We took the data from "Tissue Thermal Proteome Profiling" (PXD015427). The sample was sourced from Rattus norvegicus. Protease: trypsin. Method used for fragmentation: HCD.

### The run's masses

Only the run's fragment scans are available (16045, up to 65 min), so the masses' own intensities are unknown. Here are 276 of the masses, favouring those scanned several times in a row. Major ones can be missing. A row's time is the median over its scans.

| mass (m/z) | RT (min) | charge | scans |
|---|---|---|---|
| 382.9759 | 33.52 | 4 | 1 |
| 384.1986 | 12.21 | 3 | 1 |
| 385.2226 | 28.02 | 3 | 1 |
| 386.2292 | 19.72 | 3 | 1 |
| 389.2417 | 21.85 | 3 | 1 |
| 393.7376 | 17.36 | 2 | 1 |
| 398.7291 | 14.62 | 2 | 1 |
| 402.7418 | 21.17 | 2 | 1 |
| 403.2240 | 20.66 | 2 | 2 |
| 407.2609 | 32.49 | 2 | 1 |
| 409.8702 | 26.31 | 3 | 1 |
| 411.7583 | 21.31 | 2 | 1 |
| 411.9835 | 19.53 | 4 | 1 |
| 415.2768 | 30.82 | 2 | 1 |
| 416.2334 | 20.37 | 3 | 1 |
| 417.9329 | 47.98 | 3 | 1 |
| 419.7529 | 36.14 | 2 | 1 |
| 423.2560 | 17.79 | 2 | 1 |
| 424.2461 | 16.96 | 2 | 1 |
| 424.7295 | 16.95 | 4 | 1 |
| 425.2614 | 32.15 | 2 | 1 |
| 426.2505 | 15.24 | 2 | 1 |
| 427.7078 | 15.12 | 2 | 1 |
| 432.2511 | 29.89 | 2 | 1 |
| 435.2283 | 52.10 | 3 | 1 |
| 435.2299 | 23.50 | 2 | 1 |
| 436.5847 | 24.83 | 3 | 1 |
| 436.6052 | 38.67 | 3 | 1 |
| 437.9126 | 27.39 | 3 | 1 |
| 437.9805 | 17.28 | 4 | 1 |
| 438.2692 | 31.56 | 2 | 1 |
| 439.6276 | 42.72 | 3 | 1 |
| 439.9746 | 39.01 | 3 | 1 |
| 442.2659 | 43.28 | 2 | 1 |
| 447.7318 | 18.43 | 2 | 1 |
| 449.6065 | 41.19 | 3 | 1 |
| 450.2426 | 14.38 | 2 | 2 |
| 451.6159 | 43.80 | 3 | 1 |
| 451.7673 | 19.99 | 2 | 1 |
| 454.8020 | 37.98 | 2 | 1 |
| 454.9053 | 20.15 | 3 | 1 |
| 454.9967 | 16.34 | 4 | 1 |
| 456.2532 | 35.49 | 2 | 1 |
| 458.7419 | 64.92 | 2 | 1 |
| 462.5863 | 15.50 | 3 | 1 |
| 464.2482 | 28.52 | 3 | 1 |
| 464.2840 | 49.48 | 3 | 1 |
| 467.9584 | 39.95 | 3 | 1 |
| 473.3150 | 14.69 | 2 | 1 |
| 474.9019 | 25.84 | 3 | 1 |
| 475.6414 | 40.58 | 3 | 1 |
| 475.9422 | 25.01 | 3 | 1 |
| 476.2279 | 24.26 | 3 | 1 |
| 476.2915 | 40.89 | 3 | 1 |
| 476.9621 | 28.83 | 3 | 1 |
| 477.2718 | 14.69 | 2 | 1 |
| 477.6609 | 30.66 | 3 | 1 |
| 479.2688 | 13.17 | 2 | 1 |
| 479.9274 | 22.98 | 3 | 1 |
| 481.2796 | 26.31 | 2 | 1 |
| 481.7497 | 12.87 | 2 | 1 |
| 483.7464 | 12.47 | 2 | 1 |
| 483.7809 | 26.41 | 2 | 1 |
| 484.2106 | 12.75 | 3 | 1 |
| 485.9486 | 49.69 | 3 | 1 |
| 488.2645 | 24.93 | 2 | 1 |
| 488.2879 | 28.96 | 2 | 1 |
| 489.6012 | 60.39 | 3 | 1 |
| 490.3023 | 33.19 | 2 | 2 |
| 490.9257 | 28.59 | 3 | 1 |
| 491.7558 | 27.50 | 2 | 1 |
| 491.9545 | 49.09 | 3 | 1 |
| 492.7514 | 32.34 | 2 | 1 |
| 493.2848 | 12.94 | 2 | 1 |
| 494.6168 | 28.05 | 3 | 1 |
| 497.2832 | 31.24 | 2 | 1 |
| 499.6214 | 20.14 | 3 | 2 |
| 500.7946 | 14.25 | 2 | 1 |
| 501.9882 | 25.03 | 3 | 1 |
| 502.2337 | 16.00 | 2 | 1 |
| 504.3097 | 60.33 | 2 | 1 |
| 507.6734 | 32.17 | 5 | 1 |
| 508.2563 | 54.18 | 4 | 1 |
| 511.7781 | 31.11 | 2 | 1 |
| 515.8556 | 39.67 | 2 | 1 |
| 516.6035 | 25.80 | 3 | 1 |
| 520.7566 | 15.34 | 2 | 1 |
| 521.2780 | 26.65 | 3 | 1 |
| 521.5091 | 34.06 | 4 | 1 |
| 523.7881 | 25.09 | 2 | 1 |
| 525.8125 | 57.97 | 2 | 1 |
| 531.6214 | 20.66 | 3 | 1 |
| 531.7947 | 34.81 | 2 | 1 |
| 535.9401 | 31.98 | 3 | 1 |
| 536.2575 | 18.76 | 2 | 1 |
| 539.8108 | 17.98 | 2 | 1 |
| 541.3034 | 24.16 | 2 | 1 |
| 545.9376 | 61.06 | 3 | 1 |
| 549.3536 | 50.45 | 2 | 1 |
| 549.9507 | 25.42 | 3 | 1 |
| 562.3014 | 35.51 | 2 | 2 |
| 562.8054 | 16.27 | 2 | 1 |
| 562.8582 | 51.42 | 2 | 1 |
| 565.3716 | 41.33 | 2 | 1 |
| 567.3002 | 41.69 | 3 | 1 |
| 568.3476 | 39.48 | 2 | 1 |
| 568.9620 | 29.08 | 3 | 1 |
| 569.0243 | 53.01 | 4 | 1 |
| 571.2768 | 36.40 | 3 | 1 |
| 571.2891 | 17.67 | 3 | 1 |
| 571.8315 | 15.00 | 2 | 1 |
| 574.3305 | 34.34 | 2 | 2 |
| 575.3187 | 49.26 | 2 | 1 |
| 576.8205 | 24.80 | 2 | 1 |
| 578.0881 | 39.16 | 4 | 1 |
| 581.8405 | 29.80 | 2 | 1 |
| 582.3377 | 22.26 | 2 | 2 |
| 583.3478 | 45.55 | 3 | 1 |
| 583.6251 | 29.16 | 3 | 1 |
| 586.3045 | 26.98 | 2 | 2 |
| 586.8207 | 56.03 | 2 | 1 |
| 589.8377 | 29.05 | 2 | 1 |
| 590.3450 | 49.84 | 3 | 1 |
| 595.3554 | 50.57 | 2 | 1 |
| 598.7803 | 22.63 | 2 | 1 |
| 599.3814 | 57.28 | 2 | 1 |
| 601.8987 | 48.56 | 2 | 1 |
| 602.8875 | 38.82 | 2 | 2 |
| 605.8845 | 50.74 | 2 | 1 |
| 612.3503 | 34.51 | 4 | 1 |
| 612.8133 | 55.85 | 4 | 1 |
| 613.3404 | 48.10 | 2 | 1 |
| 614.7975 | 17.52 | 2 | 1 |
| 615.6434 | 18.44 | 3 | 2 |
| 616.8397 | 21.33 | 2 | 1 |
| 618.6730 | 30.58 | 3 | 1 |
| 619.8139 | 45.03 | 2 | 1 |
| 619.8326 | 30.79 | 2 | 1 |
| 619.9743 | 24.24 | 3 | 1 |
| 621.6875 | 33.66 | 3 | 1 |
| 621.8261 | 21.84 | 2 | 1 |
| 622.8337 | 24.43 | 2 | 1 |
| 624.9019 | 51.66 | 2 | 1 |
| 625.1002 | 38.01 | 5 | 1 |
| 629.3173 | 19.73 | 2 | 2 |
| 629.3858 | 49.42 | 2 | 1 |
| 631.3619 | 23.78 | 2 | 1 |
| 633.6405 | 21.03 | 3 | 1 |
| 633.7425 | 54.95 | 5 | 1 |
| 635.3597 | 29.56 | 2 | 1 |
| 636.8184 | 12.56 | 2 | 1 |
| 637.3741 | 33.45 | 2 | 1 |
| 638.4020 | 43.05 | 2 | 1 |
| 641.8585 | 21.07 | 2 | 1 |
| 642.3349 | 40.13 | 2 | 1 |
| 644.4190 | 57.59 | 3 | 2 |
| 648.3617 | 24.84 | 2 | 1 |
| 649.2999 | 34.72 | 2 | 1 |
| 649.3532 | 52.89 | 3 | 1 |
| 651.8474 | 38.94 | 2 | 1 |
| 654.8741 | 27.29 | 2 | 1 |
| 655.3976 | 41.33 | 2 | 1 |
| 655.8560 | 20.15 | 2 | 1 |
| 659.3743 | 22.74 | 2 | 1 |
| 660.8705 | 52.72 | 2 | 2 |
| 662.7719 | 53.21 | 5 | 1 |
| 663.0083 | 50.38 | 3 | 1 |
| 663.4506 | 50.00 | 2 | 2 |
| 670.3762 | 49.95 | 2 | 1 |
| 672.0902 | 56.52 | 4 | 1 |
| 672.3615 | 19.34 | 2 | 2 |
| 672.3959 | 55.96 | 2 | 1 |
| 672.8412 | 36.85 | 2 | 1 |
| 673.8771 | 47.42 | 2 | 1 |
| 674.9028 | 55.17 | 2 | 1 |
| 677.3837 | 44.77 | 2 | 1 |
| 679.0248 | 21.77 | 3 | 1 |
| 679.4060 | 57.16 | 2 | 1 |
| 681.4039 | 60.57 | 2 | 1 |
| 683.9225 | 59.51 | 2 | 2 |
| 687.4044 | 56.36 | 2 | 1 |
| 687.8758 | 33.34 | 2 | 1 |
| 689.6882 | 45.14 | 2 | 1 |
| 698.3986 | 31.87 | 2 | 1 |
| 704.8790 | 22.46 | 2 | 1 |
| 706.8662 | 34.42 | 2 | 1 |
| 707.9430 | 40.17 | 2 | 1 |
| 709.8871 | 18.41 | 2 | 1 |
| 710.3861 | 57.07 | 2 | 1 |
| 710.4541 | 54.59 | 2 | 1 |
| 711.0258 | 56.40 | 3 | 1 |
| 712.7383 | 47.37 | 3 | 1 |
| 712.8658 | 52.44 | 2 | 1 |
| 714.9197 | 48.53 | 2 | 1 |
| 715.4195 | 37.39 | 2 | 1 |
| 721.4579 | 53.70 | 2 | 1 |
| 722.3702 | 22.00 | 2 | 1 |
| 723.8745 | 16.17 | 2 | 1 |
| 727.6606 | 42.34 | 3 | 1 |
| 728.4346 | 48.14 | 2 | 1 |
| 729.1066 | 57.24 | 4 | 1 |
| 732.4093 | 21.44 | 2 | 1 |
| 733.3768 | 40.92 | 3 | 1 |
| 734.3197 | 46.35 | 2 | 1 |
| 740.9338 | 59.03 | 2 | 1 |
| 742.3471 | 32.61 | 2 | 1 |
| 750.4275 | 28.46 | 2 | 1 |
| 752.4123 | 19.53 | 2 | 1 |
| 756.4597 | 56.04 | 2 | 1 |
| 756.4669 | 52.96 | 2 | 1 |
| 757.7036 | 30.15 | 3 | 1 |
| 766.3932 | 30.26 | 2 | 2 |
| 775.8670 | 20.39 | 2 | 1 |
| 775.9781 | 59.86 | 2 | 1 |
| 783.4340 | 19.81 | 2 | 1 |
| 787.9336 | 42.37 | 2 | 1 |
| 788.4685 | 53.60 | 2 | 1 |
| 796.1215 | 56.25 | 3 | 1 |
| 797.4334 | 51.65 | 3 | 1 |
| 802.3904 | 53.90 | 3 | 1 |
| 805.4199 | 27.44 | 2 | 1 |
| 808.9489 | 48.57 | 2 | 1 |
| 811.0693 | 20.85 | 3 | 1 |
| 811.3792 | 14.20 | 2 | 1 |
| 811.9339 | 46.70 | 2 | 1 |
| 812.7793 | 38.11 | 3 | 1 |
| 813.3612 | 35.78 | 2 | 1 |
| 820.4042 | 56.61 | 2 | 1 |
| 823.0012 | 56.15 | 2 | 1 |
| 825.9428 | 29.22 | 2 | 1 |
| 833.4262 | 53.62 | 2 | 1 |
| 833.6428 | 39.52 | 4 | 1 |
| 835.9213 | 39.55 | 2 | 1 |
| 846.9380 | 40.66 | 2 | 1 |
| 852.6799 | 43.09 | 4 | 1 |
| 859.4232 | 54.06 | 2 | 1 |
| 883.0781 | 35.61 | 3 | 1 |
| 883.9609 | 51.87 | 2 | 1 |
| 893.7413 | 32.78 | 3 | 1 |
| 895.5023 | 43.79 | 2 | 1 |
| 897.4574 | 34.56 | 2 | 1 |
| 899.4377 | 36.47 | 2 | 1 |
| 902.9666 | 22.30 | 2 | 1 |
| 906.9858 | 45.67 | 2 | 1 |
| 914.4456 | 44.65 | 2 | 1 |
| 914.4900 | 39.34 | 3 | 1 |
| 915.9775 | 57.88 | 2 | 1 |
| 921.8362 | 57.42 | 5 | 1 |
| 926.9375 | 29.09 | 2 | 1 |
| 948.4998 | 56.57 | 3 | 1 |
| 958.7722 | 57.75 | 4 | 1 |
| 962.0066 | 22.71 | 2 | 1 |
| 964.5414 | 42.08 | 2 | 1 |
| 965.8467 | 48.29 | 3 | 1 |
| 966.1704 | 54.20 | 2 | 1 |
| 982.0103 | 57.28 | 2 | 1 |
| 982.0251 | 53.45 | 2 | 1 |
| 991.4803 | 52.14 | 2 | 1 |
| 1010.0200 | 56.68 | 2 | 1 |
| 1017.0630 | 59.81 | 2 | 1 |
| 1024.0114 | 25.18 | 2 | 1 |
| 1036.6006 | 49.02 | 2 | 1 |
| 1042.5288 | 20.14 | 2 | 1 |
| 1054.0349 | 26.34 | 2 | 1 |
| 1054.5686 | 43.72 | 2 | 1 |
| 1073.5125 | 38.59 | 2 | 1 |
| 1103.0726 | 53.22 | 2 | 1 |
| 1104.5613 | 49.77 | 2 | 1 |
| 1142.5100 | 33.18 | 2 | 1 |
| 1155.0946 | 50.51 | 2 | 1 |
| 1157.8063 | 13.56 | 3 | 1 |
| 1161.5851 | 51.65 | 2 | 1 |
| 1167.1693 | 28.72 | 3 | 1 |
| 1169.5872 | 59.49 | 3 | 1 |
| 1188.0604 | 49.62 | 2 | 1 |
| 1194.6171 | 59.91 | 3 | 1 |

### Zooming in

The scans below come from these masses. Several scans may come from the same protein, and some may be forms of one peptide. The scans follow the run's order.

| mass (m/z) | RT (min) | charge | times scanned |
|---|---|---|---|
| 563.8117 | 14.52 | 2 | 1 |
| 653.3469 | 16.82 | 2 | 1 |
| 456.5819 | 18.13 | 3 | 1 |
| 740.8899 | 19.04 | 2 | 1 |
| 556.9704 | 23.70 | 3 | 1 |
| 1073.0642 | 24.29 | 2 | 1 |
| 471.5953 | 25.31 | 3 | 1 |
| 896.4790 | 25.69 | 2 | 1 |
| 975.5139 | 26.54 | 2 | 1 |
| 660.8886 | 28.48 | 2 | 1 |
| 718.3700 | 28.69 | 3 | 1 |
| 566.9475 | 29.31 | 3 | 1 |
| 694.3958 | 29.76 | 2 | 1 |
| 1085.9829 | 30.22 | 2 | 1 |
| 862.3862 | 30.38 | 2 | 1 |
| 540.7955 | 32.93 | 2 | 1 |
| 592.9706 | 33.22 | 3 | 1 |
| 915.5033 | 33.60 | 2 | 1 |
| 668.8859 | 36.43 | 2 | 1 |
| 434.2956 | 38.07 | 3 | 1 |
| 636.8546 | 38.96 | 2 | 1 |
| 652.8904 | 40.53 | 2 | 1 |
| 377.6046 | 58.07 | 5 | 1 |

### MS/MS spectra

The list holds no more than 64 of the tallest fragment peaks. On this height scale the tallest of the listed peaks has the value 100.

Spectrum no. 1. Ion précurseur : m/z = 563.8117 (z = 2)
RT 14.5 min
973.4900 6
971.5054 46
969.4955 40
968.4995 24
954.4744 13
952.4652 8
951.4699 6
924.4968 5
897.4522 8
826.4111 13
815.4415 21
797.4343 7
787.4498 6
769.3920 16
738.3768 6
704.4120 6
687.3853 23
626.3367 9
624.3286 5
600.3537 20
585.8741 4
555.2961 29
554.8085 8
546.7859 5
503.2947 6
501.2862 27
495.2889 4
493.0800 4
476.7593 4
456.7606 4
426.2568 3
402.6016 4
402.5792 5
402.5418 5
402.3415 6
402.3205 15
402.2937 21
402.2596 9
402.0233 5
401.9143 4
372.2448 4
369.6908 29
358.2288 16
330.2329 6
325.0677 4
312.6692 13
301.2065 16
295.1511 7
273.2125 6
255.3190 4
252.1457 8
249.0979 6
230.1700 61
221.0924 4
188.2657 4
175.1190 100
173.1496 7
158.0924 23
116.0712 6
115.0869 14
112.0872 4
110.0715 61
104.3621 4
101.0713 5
Annotated peaks:
ion	m/z
y1 +R	175.12
y5	626.34
y7 +AE	826.41
b1 +(tmt)-A	301.21
b2 +A	372.24
b3 +E	501.29
b4 +V	600.35
b5 +S	687.39
b6 +Q	815.44
b7(2+) +H	476.76
y1-NH3	158.09
y2-NH3	295.15
b6-H2O	797.43
a1	273.21
a6	787.45
parent-H2O(2+)	554.81
parent-NH3(2+)	555.30
imm(Q)	101.07
imm(H)	110.07
imm(R-NH3)	112.09
cleaved tag	230.17
Top candidate: (tmt)-AAEVSQHR
How sure: 0.98
Also possible: none
Protein: MIA SH3 domain ER export factor 3 (Mia3, A0ABK0LMS4)

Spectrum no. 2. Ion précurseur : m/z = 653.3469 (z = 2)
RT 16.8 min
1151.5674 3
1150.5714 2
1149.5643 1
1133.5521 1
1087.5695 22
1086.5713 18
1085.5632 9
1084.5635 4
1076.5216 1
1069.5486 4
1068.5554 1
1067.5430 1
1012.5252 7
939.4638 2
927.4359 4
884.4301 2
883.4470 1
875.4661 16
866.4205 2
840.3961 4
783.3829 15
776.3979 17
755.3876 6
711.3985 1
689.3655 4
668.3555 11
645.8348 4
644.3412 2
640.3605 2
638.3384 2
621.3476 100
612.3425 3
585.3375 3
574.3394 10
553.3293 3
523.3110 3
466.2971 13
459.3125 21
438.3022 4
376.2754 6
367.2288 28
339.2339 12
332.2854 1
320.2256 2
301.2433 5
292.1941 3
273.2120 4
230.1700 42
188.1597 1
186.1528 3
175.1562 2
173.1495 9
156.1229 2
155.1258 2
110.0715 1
Annotated peaks:
ion	m/z
y1 +K(tmt)	376.28
y2 +M(ox)	523.31
y3 +D	638.34
y5 +SD	840.40
y6 +V	939.46
b1 +(tmt)-H	367.23
b2 +V	466.30
b3 +S	553.33
b4 +D	668.36
b5 +D	783.38
y2-CH4SO	459.31
y3-CH4SO	574.34
y4-CH4SO	689.37
y5-CH4SO	776.40
y6-CH4SO	875.47
b6-CH4SO	866.42
a1	339.23
a2	438.30
a4	640.36
a5	755.39
parent-CH4SO(2+)	621.35
parent-H2O(2+)	644.34
imm(H)	110.07
cleaved tag	230.17
Top candidate: (tmt)-HVSDDM(ox)K(tmt)
How sure: 0.99
Also possible: none
Protein: Adenylyl cyclase-associated protein 1 (Cap1, Q08163)

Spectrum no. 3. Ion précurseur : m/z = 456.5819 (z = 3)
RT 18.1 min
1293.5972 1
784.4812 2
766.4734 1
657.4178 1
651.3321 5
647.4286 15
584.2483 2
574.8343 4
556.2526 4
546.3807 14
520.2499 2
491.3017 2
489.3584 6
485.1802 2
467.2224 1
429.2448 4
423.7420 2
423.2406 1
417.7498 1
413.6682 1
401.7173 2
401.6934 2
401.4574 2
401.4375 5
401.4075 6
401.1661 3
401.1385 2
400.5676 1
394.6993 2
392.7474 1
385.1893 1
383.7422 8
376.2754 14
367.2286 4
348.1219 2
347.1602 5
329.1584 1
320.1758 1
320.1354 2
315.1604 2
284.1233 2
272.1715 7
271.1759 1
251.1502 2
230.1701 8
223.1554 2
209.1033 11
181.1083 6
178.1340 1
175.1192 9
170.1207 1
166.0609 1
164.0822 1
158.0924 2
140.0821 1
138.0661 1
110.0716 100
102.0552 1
Annotated peaks:
ion	m/z
y1 +K(tmt)	376.28
y2 +L	489.36
y3 +G	546.38
y4 +T	647.43
y5 +H	784.48
y5(2+)	392.75
b2 +HA	209.10
b4 +EM(ox)	485.18
b5 +V	584.25
y5-H2O	766.47
y5-H2O(2+)	383.74
b3-H2O	320.14
b5-CH4SO	520.25
a2	181.11
a5	556.25
internal-AEM(ox)	348.12
imm(E)	102.06
imm(H)	110.07
cleaved tag	230.17
Top candidate: HAEM(ox)VHTGLK(tmt)
How sure: 0.99
Also possible: none
Protein: Adenylyl cyclase-associated protein 1 (Cap1, Q08163)

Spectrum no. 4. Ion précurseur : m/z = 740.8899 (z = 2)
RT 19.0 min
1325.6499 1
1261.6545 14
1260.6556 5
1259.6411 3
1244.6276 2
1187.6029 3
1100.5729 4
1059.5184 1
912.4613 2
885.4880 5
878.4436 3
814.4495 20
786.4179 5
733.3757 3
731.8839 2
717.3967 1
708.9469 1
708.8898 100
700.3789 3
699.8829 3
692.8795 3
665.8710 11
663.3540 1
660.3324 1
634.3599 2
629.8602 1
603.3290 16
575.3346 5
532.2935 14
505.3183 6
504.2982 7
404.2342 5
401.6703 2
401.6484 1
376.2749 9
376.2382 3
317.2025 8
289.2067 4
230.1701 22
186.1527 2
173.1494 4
Annotated peaks:
ion	m/z
y1 +K(tmt)	376.27
y2 +E	505.32
y3 +E	634.36
y5 +PM(ox)	878.44
b1 +(tmt)-S	317.20
b2 +S	404.23
b3 +Q	532.29
b4 +A	603.33
b5 +P	700.38
y4-CH4SO	717.40
y5-CH4SO	814.45
y6-CH4SO	885.49
y8-CH4SO	1100.57
b7-CH4SO	912.46
a1	289.21
a2	376.24
a3	504.30
a4	575.33
parent-CH4SO(2+)	708.89
parent-H2O(2+)	731.88
cleaved tag	230.17
Top candidate: (tmt)-SSQAPM(ox)EEK(tmt)
How sure: 0.99
Also possible: none
Protein: Zinc finger ZZ-type and EF-hand domain containing 1 (Zzef1, D3ZG78)

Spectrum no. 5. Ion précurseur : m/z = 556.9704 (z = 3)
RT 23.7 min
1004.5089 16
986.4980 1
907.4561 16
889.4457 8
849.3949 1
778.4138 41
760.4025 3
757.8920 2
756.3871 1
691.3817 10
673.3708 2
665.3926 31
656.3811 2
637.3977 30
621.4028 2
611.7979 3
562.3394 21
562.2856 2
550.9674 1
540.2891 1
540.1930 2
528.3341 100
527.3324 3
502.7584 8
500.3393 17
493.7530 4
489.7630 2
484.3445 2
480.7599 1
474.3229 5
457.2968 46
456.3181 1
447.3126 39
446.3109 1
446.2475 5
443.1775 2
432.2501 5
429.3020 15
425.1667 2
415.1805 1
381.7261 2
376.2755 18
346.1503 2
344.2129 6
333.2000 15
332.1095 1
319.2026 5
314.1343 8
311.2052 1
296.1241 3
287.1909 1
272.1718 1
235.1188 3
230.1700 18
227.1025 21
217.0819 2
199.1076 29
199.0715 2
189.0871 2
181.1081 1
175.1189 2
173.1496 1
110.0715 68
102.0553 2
Annotated peaks:
ion	m/z
y1 +K(tmt)	376.28
y2 +A	447.31
y3 +D	562.34
y4 +E	691.38
y5 +S	778.41
y6 +E	907.46
y7 +P	1004.51
y7(2+)	502.76
b1 +(tmt)-G	287.19
b2 +G	344.21
b3 +L	457.30
b4 +A	528.33
b5 +H	665.39
b5(2+)	333.20
b6(2+) +P	381.73
b7(2+) +E	446.25
b8(2+) +S	489.76
b10(2+) +ED	611.80
y4-H2O	673.37
y5-H2O	760.40
y6-H2O	889.45
y7-H2O	986.50
y7-H2O(2+)	493.75
y8-H2O(2+)	562.29
b8-H2O(2+)	480.76
a3	429.30
a4	500.34
a5	637.40
parent-H2O(3+)	550.97
internal-ES-CO	189.09
internal-ES-H2O	199.07
internal-PE-CO	199.11
internal-ES	217.08
internal-PE	227.10
internal-HP	235.12
internal-PES-H2O	296.12
internal-PES	314.13
internal-SED	332.11
internal-PESE	443.18
imm(E)	102.06
imm(H)	110.07
cleaved tag	230.17
Top candidate: (tmt)-GGLAHPESEDAK(tmt)
How sure: 0.99
Also possible: none
Protein: MIA SH3 domain ER export factor 3 (Mia3, A0ABK0LMS4)

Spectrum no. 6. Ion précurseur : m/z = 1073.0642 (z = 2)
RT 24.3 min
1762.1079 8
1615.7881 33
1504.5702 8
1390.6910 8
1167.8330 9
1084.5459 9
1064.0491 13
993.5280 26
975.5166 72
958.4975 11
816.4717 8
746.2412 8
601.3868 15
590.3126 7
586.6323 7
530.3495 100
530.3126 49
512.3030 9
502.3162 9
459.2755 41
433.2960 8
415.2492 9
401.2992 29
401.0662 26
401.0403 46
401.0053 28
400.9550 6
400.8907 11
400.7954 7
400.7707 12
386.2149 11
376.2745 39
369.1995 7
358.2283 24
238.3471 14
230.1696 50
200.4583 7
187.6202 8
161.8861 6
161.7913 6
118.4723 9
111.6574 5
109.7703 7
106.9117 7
Annotated peaks:
ion	m/z
y1 +K(tmt)	376.27
y2 +G	433.30
y3 +P	530.35
y4 +A	601.39
y6 +SQ	816.47
y12	1390.69
b1 +(tmt)-Q	358.23
b2 +T	459.28
b3 +A	530.31
b9	1084.55
b3-H2O	512.30
a3	502.32
parent-H2O(2+)	1064.05
cleaved tag	230.17
Top candidate: (tmt)-QTAPGAEAEGSTSQAPGK(tmt)
How sure: 0.99
Also possible: none
Protein: Taxilin alpha (Txlna, B2GV14)

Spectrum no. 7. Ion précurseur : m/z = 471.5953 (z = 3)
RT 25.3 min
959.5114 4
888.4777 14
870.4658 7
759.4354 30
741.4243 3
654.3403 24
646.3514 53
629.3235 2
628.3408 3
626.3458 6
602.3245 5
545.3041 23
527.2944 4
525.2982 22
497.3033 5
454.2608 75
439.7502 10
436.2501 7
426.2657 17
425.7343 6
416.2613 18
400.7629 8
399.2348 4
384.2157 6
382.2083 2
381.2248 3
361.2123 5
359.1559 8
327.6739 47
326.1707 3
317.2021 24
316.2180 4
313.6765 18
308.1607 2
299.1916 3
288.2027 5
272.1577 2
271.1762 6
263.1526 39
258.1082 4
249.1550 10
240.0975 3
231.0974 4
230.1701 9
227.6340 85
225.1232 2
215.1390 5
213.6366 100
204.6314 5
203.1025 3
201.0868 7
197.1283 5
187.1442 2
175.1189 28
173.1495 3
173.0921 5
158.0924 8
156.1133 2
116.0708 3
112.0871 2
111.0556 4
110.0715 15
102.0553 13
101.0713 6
Annotated peaks:
ion	m/z
y1 +R	175.12
y2 +I	288.20
y3 +Q	416.26
y4 +E	545.30
y5 +T	646.35
y6 +L	759.44
y7 +E	888.48
y8 +A	959.51
b1 +(tmt)-S	317.20
b2 +H	454.26
b2(2+)	227.63
b3 +A	525.30
b3(2+)	263.15
b4 +E	654.34
b4(2+)	327.67
b5(2+) +L	384.22
y1-NH3	158.09
y2-NH3	271.18
y3-NH3	399.23
y4-H2O	527.29
y5-H2O	628.34
y5-NH3	629.32
y6-H2O	741.42
y7-H2O	870.47
b2-H2O	436.25
b6-H2O(2+)	425.73
a2	426.27
a3	497.30
a4	626.35
internal-AE-CO	173.09
internal-LT-CO	187.14
internal-LT-H2O	197.13
internal-AE	201.09
internal-TE-CO	203.10
internal-LT	215.14
internal-TE	231.10
internal-EQ-H2O	240.10
internal-EQ	258.11
internal-TEQ	359.16
imm(Q)	101.07
imm(E)	102.06
imm(H)	110.07
imm(R-NH3)	112.09
cleaved tag	230.17
Top candidate: (tmt)-SHAELTEQIR
How sure: 0.99
Also possible: none
Protein: MIA SH3 domain ER export factor 3 (Mia3, A0ABK0LMS4)

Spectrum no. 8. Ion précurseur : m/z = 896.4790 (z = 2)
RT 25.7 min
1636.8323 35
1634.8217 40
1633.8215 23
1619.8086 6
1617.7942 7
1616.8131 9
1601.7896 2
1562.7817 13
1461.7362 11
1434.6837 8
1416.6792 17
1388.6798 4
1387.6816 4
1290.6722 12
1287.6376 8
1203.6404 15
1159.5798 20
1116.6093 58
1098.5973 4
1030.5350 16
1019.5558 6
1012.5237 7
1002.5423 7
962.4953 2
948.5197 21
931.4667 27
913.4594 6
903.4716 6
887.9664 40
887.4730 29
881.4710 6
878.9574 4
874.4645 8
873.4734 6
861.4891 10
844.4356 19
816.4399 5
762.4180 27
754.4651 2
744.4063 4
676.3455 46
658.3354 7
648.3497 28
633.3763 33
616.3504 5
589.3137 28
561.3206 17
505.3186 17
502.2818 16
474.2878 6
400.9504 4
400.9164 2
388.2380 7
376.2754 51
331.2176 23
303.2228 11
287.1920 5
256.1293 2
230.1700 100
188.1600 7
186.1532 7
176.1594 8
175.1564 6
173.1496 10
Annotated peaks:
ion	m/z
y1 +K(tmt)	376.28
y2 +E	505.32
y3 +Q	633.38
y4 +E	762.42
y5 +V	861.49
y6 +S	948.52
y7 +A	1019.56
y8 +P	1116.61
y9 +S	1203.64
y10 +S	1290.67
y12 +GN	1461.74
b1 +(tmt)-T	331.22
b2 +G	388.24
b3 +N	502.28
b4 +S	589.31
b5 +S	676.35
b7 +PA	844.44
b8 +S	931.47
b9 +V	1030.54
b10 +E	1159.58
b11 +Q	1287.64
b12 +E	1416.68
y3-NH3	616.35
y4-H2O	744.41
y8-H2O	1098.60
y11-NH3	1387.68
b5-H2O	658.34
b8-H2O	913.46
b9-H2O	1012.52
a1	303.22
a3	474.29
a4	561.32
a5	648.35
a7	816.44
a8	903.47
a9	1002.54
a12	1388.68
parent-H2O(2+)	887.47
parent-NH3(2+)	887.97
internal-SPA	256.13
cleaved tag	230.17
Top candidate: (tmt)-TGNSSPASVEQEK(tmt)
How sure: 0.99
Also possible: none
Protein: MIA SH3 domain ER export factor 3 (Mia3, A0ABK0LMS4)

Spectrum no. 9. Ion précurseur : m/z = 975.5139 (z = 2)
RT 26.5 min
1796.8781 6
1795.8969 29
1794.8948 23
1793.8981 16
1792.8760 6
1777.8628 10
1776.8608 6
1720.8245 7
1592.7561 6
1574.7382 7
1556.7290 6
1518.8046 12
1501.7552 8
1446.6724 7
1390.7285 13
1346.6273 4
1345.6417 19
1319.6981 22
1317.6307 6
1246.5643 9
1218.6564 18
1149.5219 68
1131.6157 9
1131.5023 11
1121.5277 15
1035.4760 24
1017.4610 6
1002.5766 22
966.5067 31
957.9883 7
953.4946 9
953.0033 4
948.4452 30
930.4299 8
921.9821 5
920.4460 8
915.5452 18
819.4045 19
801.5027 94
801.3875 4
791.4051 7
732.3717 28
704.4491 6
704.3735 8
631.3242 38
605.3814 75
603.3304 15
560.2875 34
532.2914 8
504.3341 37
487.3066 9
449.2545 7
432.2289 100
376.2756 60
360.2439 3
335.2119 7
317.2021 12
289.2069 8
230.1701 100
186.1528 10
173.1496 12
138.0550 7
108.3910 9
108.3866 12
Annotated peaks:
ion	m/z
y1 +K(tmt)	376.28
y2 +Q	504.33
y3 +T	605.38
y4 +V	704.45
y5 +P	801.50
y6 +N	915.55
y7 +S	1002.58
y8 +E	1131.62
y9 +S	1218.66
y10 +T	1319.70
y11 +A	1390.73
y12 +Q	1518.80
b1 +(tmt)-S	317.20
b2 +D	432.23
b3 +Q	560.29
b4 +A	631.32
b5 +T	732.37
b6 +S	819.40
b7 +E	948.45
b8 +S	1035.48
b9 +N	1149.52
b10 +P	1246.56
b11 +V	1345.64
b13 +TQ	1574.74
y2-NH3	487.31
y12-NH3	1501.76
b6-H2O	801.39
b7-H2O	930.43
b8-H2O	1017.46
b9-H2O	1131.50
b13-H2O	1556.73
a1	289.21
a3	532.29
a4	603.33
a5	704.37
a6	791.41
a7	920.45
a9	1121.53
parent-H2O(2+)	966.51
cleaved tag	230.17
Top candidate: (tmt)-SDQATSESNPVTQK(tmt)
How sure: 0.99
Also possible: none
Protein: Zinc finger ZZ-type and EF-hand domain containing 1 (Zzef1, D3ZG78)

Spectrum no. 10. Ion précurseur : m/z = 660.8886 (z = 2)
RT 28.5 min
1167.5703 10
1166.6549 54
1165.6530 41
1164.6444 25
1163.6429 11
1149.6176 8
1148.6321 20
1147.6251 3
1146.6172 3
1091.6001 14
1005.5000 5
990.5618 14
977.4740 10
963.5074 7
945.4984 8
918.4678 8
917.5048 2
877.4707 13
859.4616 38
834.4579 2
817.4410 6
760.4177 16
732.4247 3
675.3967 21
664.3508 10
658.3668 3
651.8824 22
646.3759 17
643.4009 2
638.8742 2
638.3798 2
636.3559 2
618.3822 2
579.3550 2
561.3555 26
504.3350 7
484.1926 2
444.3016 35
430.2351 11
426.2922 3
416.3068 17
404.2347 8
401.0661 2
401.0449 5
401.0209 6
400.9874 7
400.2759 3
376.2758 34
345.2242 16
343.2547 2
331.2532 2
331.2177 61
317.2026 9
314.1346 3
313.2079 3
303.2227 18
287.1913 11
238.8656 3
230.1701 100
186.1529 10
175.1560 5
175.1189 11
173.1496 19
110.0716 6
Annotated peaks:
ion	m/z
y1 +K(tmt)	376.28
y2 +Q	504.34
y3 +G	561.36
y4 +N	675.40
y5 +W(ox)	877.47
y6 +L	990.56
b1 +(tmt)-T	331.22
b2 +L	444.30
b3 +W(ox)	646.38
b4 +N	760.42
b5 +G	817.44
b6 +Q	945.50
y4-NH3	658.37
b2-H2O	426.29
a1	303.22
a2	416.31
a3	618.38
a4	732.42
a6	917.50
parent-H2O(2+)	651.88
cleaved tag	230.17
Top candidate: (tmt)-TLW(ox)NGQK(tmt)
How sure: 0.90
Also possible: none
Protein: Adenylyl cyclase-associated protein 1 (Cap1, Q08163)

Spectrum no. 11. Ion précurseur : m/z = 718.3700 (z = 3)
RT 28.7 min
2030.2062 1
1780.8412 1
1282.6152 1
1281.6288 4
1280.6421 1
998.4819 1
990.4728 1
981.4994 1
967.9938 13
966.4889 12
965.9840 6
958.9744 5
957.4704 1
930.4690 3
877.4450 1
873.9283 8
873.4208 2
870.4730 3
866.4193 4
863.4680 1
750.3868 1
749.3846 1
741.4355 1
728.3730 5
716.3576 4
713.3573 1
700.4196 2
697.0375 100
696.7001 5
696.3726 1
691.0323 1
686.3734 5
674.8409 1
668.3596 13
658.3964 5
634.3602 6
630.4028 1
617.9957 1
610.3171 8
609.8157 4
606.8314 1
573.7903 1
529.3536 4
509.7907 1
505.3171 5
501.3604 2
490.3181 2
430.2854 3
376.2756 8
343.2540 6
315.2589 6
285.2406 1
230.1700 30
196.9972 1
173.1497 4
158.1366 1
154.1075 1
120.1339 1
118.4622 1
Annotated peaks:
ion	m/z
y1 +K(tmt)	376.28
y2 +E	505.32
y3 +E	634.36
y4 +D	749.38
y5 +Q	877.45
y8(2+) +GQR	609.82
b1 +(tmt)-I	343.25
b2 +S	430.29
b3 +V	529.35
b4 +E	658.40
b5-CH4SO	741.44
b6-CH4SO	870.47
a1	315.26
a3	501.36
a4	630.40
parent-CH4SO(3+)	696.70
cleaved tag	230.17
y8(2+) isotope	610.32
parent-CH4SO(3+) isotope	697.04
y4 isotope	750.39
Top candidate: (tmt)-ISVEM(ox)EGQRQDEEK(tmt) picked at isotope +1
How sure: 0.99
Also possible: none
Protein: Microtubule-actin crosslinking factor 1 (Macf1, A0A8I6AAP8)

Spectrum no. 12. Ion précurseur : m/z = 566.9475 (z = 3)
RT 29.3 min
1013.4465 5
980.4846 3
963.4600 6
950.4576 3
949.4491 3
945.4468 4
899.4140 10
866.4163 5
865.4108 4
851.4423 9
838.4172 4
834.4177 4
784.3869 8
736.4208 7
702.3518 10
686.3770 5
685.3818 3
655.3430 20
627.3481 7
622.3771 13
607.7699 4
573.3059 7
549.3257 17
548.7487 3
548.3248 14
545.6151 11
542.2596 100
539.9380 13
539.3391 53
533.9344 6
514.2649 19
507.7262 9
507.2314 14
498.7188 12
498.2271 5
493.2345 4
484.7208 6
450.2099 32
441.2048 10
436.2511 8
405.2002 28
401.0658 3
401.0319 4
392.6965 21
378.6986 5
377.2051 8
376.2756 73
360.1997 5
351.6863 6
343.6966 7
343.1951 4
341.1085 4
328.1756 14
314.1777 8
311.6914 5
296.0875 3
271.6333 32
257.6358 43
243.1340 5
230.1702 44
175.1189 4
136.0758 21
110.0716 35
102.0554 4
Annotated peaks:
ion	m/z
y1 +K(tmt)	376.28
y3 +GD	548.32
y4 +H	685.38
y4(2+)	343.20
b3 +(tmt)-DLD	573.31
b4 +E	702.35
b5 +Y	865.41
imm(E)	102.06
imm(H)	110.07
imm(Y)	136.08
cleaved tag	230.17
y4(2+) isotope	343.70
y3 isotope	549.33
b5 isotope	866.42
Top candidate: (tmt)-DLDEYM(ox)HGDK(tmt) picked at isotope +2
How sure: 0.99
Also possible: none
Protein: Phosphorylated adapter RNA export protein (Phax, Q63068)

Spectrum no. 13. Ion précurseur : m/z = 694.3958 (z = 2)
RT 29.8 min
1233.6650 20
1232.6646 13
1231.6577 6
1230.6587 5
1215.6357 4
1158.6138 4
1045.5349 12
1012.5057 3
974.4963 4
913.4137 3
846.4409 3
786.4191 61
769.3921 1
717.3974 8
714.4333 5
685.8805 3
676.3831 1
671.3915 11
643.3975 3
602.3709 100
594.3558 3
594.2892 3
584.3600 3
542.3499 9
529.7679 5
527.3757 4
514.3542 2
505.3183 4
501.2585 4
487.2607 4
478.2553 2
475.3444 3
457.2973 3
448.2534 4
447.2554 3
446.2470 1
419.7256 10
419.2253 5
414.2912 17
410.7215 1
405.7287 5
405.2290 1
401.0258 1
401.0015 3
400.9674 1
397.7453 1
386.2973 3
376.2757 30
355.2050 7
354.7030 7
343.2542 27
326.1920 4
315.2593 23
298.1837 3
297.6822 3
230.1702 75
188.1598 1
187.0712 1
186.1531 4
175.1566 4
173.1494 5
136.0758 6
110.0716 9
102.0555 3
Annotated peaks:
ion	m/z
y1 +K(tmt)	376.28
y2 +E	505.32
y3 +P	602.37
y4 +D	717.40
y5 +E	846.44
y6 +Q	974.50
y7 +A	1045.53
b1 +(tmt)-I	343.25
b2 +A	414.29
b3 +Q	542.35
b4 +E	671.39
b5 +D	786.42
b7 +PE	1012.51
y3-H2O	584.36
b5-NH3	769.39
a1	315.26
a2	386.30
a3	514.35
a4	643.40
parent-NH3(2+)	685.88
imm(E)	102.06
cleaved tag	230.17
Top candidate: (tmt)-IAQEDPEK(tmt)
How sure: 0.99
Also possible: none
Protein: Zinc finger ZZ-type and EF-hand domain containing 1 (Zzef1, D3ZG78)

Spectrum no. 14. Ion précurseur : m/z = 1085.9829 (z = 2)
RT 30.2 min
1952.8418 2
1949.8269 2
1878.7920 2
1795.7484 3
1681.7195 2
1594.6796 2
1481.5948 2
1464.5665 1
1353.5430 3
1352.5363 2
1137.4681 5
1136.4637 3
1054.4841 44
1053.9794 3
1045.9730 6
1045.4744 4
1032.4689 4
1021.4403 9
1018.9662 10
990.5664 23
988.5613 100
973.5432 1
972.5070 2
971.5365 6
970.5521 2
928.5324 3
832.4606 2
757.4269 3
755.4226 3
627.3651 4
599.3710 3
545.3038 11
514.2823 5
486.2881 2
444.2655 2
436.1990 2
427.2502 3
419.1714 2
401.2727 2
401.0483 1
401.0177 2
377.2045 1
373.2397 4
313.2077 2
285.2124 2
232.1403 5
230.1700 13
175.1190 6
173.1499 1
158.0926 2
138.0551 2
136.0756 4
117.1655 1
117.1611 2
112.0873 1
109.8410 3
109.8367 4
Annotated peaks:
ion	m/z
y1 +R	175.12
y3 +C(cam)T	436.20
y8	1021.44
y9 +D	1136.46
y11 +TD	1352.54
b1 +(tmt)-M(ox)	377.20
y1-NH3	158.09
y3-NH3	419.17
b2-CH4SO	427.25
b3-CH4SO	514.28
b4-CH4SO	627.37
b5-CH4SO	755.42
parent-CH4SO(2+)	1053.98
imm(R-NH3)	112.09
imm(Y)	136.08
cleaved tag	230.17
y11 isotope	1353.54
Top candidate: (tmt)-M(ox)NSLQTDDTGTYYC(cam)TR
How sure: 0.90
Also possible: none
Protein: Immunoglobulin heavy constant epsilon (Ighm, F1LPR6)

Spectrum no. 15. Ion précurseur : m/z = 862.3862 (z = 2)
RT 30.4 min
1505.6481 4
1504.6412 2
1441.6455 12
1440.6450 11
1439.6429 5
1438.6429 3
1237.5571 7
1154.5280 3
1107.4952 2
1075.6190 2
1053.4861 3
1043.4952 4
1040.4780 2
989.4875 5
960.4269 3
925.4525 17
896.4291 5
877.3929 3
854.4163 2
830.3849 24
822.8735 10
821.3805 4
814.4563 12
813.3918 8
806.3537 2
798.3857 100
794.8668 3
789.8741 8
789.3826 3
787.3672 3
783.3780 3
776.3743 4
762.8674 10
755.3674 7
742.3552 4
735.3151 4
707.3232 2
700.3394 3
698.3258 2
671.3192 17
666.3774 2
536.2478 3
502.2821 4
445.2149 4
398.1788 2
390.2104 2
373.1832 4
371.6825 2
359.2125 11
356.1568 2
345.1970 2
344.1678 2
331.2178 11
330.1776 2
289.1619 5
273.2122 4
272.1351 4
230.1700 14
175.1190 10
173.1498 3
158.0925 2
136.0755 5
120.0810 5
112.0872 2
Annotated peaks:
ion	m/z
y1 +R	175.12
y2 +N	289.16
y3 +T	390.21
y5 +FY	700.34
b1 +(tmt)-E	359.21
b4 +M(ox)ND	735.32
b5 +A	806.35
b6 +A	877.39
y1-NH3	158.09
y2-NH3	272.14
y3-NH3	373.18
y4-NH3	536.25
y6-CH4SO	783.38
y7-CH4SO	854.42
y8-CH4SO	925.45
y9-CH4SO	1040.48
y10-CH4SO	1154.53
b4-CH4SO	671.32
b5-CH4SO	742.36
b6-CH4SO	813.39
b7-CH4SO	960.43
b8-CH4SO	1107.50
a1	331.22
a4	707.32
parent-CH4SO(2+)	830.38
imm(R-NH3)	112.09
imm(F)	120.08
imm(Y)	136.08
cleaved tag	230.17
Top candidate: (tmt)-EM(ox)NDAAM(ox)FYTNR
How sure: 0.99
Also possible: none
Protein: Adenylyl cyclase-associated protein 1 (Cap1, Q08163)

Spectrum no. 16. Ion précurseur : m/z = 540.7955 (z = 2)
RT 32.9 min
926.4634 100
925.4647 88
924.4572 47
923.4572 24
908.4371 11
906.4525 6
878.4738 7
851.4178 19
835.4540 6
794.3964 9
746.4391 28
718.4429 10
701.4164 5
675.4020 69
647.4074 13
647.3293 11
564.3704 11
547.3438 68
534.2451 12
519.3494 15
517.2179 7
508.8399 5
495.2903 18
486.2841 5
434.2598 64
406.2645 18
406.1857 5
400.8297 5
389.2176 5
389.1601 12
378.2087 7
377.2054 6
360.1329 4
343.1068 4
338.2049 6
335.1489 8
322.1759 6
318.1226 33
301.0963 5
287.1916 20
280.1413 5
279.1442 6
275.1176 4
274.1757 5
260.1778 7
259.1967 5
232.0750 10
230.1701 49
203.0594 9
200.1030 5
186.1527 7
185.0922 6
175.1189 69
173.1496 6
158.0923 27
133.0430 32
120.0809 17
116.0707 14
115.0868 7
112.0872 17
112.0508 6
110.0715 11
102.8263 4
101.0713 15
Annotated peaks:
ion	m/z
y1 +R	175.12
y2 +C(cam)	335.15
y3 +A	406.19
y4 +Q	534.25
y5 +I	647.33
y6 +F	794.40
b1 +(tmt)-G	287.19
b2 +F	434.26
b3 +I	547.34
b4 +Q	675.40
b5 +A	746.44
y1-NH3	158.09
y2-NH3	318.12
y3-NH3	389.16
y4-NH3	517.22
a1	259.20
a2	406.26
a3	519.35
a4	647.41
a5	718.44
internal-QA	200.10
internal-AC(cam)	232.08
internal-QAC(cam)	360.13
internal-FIQ	389.22
imm(Q)	101.07
imm(R-NH3)	112.09
imm(F)	120.08
imm(C(cam))	133.04
cleaved tag	230.17
Top candidate: (tmt)-GFIQAC(cam)R
How sure: 0.99
Also possible: none
Protein: Zinc finger ZZ-type and EF-hand domain containing 1 (Zzef1, D3ZG78)

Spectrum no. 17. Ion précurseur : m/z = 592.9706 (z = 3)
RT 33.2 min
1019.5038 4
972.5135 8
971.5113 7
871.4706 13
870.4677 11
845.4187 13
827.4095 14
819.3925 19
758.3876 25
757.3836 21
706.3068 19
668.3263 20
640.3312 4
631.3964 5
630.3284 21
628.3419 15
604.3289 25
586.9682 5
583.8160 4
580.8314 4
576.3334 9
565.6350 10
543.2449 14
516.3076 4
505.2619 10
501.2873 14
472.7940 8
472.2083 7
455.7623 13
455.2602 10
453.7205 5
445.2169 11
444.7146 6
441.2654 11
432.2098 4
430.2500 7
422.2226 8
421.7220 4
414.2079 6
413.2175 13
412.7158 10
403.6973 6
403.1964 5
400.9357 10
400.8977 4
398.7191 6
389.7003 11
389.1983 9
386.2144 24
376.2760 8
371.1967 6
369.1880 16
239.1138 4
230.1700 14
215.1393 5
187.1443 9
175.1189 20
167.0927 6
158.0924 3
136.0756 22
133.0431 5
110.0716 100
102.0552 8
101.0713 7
Annotated peaks:
ion	m/z
y1 +R	175.12
y3 +HC(cam)	472.21
y4 +A	543.24
y5 +Y	706.31
y6 +L	819.39
y8 +SI	1019.50
b2 +(tmt)-AE	430.25
b3 +A	501.29
b4 +E	630.33
b5 +Q	758.39
b6 +S	845.42
y1-NH3	158.09
b6-H2O	827.41
parent-H2O(3+)	586.97
imm(Q)	101.07
imm(E)	102.06
imm(H)	110.07
imm(C(cam))	133.04
imm(Y)	136.08
cleaved tag	230.17
Top candidate: (tmt)-AEAEQSILYAHC(cam)R
How sure: 0.99
Also possible: none
Protein: Zinc finger ZZ-type and EF-hand domain containing 1 (Zzef1, D3ZG78)

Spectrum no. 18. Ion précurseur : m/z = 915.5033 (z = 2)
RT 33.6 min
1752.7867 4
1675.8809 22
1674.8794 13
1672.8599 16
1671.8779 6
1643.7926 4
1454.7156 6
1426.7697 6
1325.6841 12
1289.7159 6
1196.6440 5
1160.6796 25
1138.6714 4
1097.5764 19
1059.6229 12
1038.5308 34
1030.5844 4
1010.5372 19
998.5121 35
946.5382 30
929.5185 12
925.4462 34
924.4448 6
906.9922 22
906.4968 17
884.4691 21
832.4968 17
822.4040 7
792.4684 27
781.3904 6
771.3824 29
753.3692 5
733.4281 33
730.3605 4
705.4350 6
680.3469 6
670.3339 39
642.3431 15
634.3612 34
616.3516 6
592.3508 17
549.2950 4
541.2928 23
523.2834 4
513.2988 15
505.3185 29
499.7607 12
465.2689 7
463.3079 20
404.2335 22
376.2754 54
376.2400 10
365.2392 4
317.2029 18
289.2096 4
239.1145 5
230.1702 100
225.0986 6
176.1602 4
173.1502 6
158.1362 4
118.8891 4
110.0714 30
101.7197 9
Annotated peaks:
ion	m/z
y1 +K(tmt)	376.28
y2 +E	505.32
y3 +E	634.36
y4 +V	733.43
y5 +V	832.50
y6 +N	946.54
y7 +L	1059.62
y8 +T	1160.68
y9 +E	1289.72
y10 +H	1426.77
b1 +(tmt)-S	317.20
b2 +S	404.23
b3 +H	541.29
b4 +E	670.33
b5 +T	771.38
b6 +L	884.47
b7 +N	998.51
b7(2+)	499.76
b8 +V	1097.58
b8(2+)	549.30
b9 +V	1196.64
b10 +E	1325.68
b11 +E	1454.72
y3-H2O	616.35
y6-NH3	929.52
b3-H2O	523.28
b5-H2O	753.37
a1	289.21
a2	376.24
a3	513.30
a4	642.34
parent-H2O(2+)	906.50
parent-NH3(2+)	906.99
internal-SH	225.10
imm(H)	110.07
cleaved tag	230.17
Top candidate: (tmt)-SSHETLNVVEEK(tmt)
How sure: 0.99
Also possible: none
Protein: Erythrocyte membrane protein band 4.1-like 2 (Epb41l2, A0ABK0LQ45)

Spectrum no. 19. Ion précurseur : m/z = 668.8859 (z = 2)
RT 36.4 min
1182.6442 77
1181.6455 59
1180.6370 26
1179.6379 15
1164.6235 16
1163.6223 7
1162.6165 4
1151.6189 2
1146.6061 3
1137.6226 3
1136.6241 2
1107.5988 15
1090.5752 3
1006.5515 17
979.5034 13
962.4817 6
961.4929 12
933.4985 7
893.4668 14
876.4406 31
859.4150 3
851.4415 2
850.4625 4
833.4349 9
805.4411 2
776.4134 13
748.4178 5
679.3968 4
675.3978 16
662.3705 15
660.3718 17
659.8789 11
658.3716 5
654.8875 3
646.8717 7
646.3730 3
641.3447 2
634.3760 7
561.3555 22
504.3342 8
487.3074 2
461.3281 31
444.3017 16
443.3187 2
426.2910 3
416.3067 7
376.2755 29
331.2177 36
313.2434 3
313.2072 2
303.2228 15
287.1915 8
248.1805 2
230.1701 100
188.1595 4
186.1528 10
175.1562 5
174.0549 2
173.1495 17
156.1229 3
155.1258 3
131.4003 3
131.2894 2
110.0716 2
Relative to scan 10, the neutral mass is about 15.99 Da heavier. The peaks in common include scan 10's b1, b2, y1, y2, y3 and y4. Moved by the same mass: scan 10's b3 to 662.37, b4 to 776.41, b5 to 833.43, b6 to 961.49, y5 to 893.47.
Annotated peaks:
ion	m/z
y1 +K(tmt)	376.28
y2 +Q	504.33
y3 +G	561.36
y4 +N	675.40
y5 +W(diox)	893.47
y6 +L	1006.55
b1 +(tmt)-T	331.22
b2 +L	444.30
b3 +W(diox)	662.37
b4 +N	776.41
b5 +G	833.43
b6 +Q	961.49
y2-NH3	487.31
y4-NH3	658.37
y5-NH3	876.44
b2-H2O	426.29
a1	303.22
a2	416.31
a3	634.38
a4	748.42
a5	805.44
a6	933.50
parent-H2O(2+)	659.88
parent-NH3(2+)	660.37
cleaved tag	230.17
Top candidate: (tmt)-TLW(diox)NGQK(tmt)
How sure: 0.90
Also possible: none
Protein: Adenylyl cyclase-associated protein 1 (Cap1, Q08163)

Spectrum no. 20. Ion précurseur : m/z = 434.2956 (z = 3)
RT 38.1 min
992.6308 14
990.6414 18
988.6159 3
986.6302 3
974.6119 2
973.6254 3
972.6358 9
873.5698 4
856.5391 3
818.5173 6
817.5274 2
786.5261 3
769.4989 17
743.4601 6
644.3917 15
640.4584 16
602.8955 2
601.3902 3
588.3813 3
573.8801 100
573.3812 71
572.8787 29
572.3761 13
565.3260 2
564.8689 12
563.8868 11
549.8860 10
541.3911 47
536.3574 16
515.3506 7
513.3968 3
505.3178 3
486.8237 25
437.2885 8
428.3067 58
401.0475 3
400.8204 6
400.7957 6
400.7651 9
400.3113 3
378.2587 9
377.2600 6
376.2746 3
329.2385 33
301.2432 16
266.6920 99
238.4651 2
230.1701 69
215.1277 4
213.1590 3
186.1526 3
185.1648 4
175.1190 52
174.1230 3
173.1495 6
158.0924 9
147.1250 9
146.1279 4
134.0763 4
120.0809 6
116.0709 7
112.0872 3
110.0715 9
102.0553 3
Annotated peaks:
ion	m/z
y1 +R	175.12
y2(2+) +K(tmt)	266.69
y5 +LVE	873.57
y5(2+)	437.29
y6 +V	972.64
y6(2+)	486.82
b1 +(tmt)-V	329.24
b2 +V	428.31
b3 +L	541.39
b4 +V	640.46
b5 +E	769.50
b6(2+) +K(tmt)	563.89
y1-NH3	158.09
y2-NH3	515.35
y3-NH3	644.39
y4-NH3	743.46
y5-NH3	856.54
a1	301.24
a2	400.31
a3	513.40
internal-VL-CO	185.16
internal-VL	213.16
imm(E)	102.06
imm(R-NH3)	112.09
cleaved tag	230.17
Top candidate: (tmt)-VVLVEK(tmt)R
How sure: 0.85
Also possible: none
Protein: [F-actin]-monooxygenase MICAL1 (Mical1, D3ZBP4)

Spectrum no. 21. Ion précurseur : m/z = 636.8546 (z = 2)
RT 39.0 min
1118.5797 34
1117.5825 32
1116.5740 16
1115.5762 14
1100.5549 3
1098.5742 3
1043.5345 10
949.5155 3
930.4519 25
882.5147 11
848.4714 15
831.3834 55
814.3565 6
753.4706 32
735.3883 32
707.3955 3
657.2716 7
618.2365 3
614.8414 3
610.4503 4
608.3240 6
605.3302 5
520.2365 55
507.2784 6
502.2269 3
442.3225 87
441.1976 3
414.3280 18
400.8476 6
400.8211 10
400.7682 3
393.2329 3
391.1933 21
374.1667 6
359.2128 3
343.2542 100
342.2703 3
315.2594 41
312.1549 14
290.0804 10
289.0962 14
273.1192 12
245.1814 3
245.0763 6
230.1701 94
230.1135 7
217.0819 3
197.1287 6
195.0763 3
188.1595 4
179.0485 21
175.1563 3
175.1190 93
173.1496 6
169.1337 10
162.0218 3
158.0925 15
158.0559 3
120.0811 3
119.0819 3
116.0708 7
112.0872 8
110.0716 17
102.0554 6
Annotated peaks:
ion	m/z
y1 +R	175.12
y3 +TD	391.19
y4 +E	520.24
y7 +PVD	831.38
y8 +V	930.45
b1 +(tmt)-L	343.25
b2 +V	442.32
b5 +PVD	753.47
b6 +E	882.51
y1-NH3	158.09
y2-NH3	273.12
y3-NH3	374.17
y4-H2O	502.23
y5-NH3	618.24
y7-NH3	814.36
a1	315.26
a2	414.33
internal-VP-CO	169.13
internal-VP	197.13
internal-TD	217.08
internal-DE	245.08
internal-PVD	312.15
internal-PVDE	441.20
internal-PVDETD	657.27
imm(E)	102.06
imm(R-NH3)	112.09
cleaved tag	230.17
Top candidate: (tmt)-LVPVDETDR
How sure: 0.99
Also possible: none
Protein: Zinc finger ZZ-type and EF-hand domain containing 1 (Zzef1, D3ZG78)

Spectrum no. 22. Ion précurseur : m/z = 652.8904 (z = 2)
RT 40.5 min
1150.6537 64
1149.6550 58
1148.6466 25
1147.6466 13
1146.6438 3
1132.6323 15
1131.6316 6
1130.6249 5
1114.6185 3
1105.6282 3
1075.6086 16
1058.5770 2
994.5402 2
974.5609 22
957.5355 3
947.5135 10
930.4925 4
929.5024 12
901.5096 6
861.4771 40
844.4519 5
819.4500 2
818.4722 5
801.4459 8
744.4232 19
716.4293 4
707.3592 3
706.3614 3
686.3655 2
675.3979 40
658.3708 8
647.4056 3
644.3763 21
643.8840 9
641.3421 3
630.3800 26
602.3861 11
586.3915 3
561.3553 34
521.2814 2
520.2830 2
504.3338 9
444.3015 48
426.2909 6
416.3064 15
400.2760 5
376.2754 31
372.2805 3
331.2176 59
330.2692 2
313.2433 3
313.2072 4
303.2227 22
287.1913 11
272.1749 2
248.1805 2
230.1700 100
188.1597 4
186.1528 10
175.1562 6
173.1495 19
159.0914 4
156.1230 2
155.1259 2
Relative to scan 10, the neutral mass is about 16.00 Da lighter. The peaks in common include that scan's b1, b2, y1, y2, y3 and y4. Shifted by that mass: scan 10's b3 to 630.38, b4 to 744.42, b5 to 801.45, b6 to 929.50, y5 to 861.48.
Annotated peaks:
ion	m/z
y1 +K(tmt)	376.28
y2 +Q	504.33
y3 +G	561.36
y4 +N	675.40
y5 +W	861.48
y6 +L	974.56
b1 +(tmt)-T	331.22
b2 +L	444.30
b3 +W	630.38
b4 +N	744.42
b5 +G	801.45
b6 +Q	929.50
y4-NH3	658.37
y5-NH3	844.45
y6-NH3	957.54
b2-H2O	426.29
a1	303.22
a2	416.31
a3	602.39
a4	716.43
a6	901.51
parent-H2O(2+)	643.88
parent-NH3(2+)	644.38
imm(W)	159.09
cleaved tag	230.17
Top candidate: (tmt)-TLWNGQK(tmt)
How sure: 0.99
Also possible: none
Protein: Adenylyl cyclase-associated protein 1 (Cap1, Q08163)

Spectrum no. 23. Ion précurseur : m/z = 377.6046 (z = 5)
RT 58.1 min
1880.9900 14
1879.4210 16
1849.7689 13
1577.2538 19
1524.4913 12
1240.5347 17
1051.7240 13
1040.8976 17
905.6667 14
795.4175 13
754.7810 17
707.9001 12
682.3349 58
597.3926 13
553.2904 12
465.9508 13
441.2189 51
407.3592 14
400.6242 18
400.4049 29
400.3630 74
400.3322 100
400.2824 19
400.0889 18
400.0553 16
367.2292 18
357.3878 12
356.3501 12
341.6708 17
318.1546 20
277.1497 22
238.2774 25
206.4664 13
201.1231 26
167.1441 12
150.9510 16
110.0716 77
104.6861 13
Annotated peaks:
ion	m/z
y3 +HER	441.22
y5(2+) +GH	318.15
b1 +(tmt)-H	367.23
b3 +AD	553.29
b3(2+)	277.15
b4 +E	682.33
b4(2+)	341.67
b5 +I	795.42
imm(H)	110.07
Top candidate: (tmt)-HADEILLDLGHHER
How sure: 0.90
Also possible: none
Protein: Alpha-(1,6)-fucosyltransferase (Fut8, Q6EV76)

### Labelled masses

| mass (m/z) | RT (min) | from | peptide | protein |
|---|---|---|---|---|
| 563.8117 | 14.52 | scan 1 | (tmt)-AAEVSQHR | Mia3 |
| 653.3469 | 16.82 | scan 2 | (tmt)-HVSDDM(ox)K(tmt) | Cap1 |
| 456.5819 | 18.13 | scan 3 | HAEM(ox)VHTGLK(tmt) | Cap1 |
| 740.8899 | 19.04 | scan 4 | (tmt)-SSQAPM(ox)EEK(tmt) | Zzef1 |
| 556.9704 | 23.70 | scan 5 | (tmt)-GGLAHPESEDAK(tmt) | Mia3 |
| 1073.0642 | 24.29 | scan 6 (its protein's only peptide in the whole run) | (tmt)-QTAPGAEAEGSTSQAPGK(tmt) | Txlna (rests on one peptide) |
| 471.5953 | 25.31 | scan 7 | (tmt)-SHAELTEQIR | Mia3 |
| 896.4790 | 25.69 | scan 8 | (tmt)-TGNSSPASVEQEK(tmt) | Mia3 |
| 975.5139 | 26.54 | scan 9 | (tmt)-SDQATSESNPVTQK(tmt) | Zzef1 |
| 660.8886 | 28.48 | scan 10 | (tmt)-TLW(ox)NGQK(tmt) | Cap1 |
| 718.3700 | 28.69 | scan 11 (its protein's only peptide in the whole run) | (tmt)-ISVEM(ox)EGQRQDEEK(tmt) picked at isotope +1 | Macf1 (rests on one peptide) |
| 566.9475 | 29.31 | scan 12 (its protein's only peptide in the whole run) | (tmt)-DLDEYM(ox)HGDK(tmt) picked at isotope +2 | Phax (rests on one peptide) |
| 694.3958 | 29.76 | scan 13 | (tmt)-IAQEDPEK(tmt) | Zzef1 |
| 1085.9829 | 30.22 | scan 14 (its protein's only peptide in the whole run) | (tmt)-M(ox)NSLQTDDTGTYYC(cam)TR | Ighm (rests on one peptide) |
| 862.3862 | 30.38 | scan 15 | (tmt)-EM(ox)NDAAM(ox)FYTNR | Cap1 |
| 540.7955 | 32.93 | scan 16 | (tmt)-GFIQAC(cam)R | Zzef1 |
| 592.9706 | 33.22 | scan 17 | (tmt)-AEAEQSILYAHC(cam)R | Zzef1 |
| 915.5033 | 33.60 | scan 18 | (tmt)-SSHETLNVVEEK(tmt) | Epb41l2 |
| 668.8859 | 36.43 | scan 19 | (tmt)-TLW(diox)NGQK(tmt) | Cap1 |
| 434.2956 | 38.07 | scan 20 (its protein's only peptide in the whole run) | (tmt)-VVLVEK(tmt)R | Mical1 (rests on one peptide) |
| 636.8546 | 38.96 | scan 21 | (tmt)-LVPVDETDR | Zzef1 |
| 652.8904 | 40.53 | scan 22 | (tmt)-TLWNGQK(tmt) | Cap1 |
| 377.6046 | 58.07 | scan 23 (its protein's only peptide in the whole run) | (tmt)-HADEILLDLGHHER | Fut8 (rests on one peptide) |

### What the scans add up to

- Scans 1, 5, 7 and 8: 4 peptides of MIA SH3 domain ER export factor 3 (Mia3, A0ABK0LMS4). These scans cover residues 157-164, 246-258, 467-478 and 1439-1448 of its 1968 residues.
- Scans 2, 3, 10, 15, 19 and 22: 4 peptides of Adenylyl cyclase-associated protein 1 (Cap1, Q08163). These scans cover residues 71-80, 155-166, 272-278 and 458-464 of its 474 residues.
- Scans 4, 9, 13, 16, 17 and 21: 6 peptides of Zinc finger ZZ-type and EF-hand domain containing 1 (Zzef1, D3ZG78). These scans cover residues 708-720, 1313-1319, 1444-1452, 1753-1760, 2067-2075 and 2557-2570 of its 2965 residues.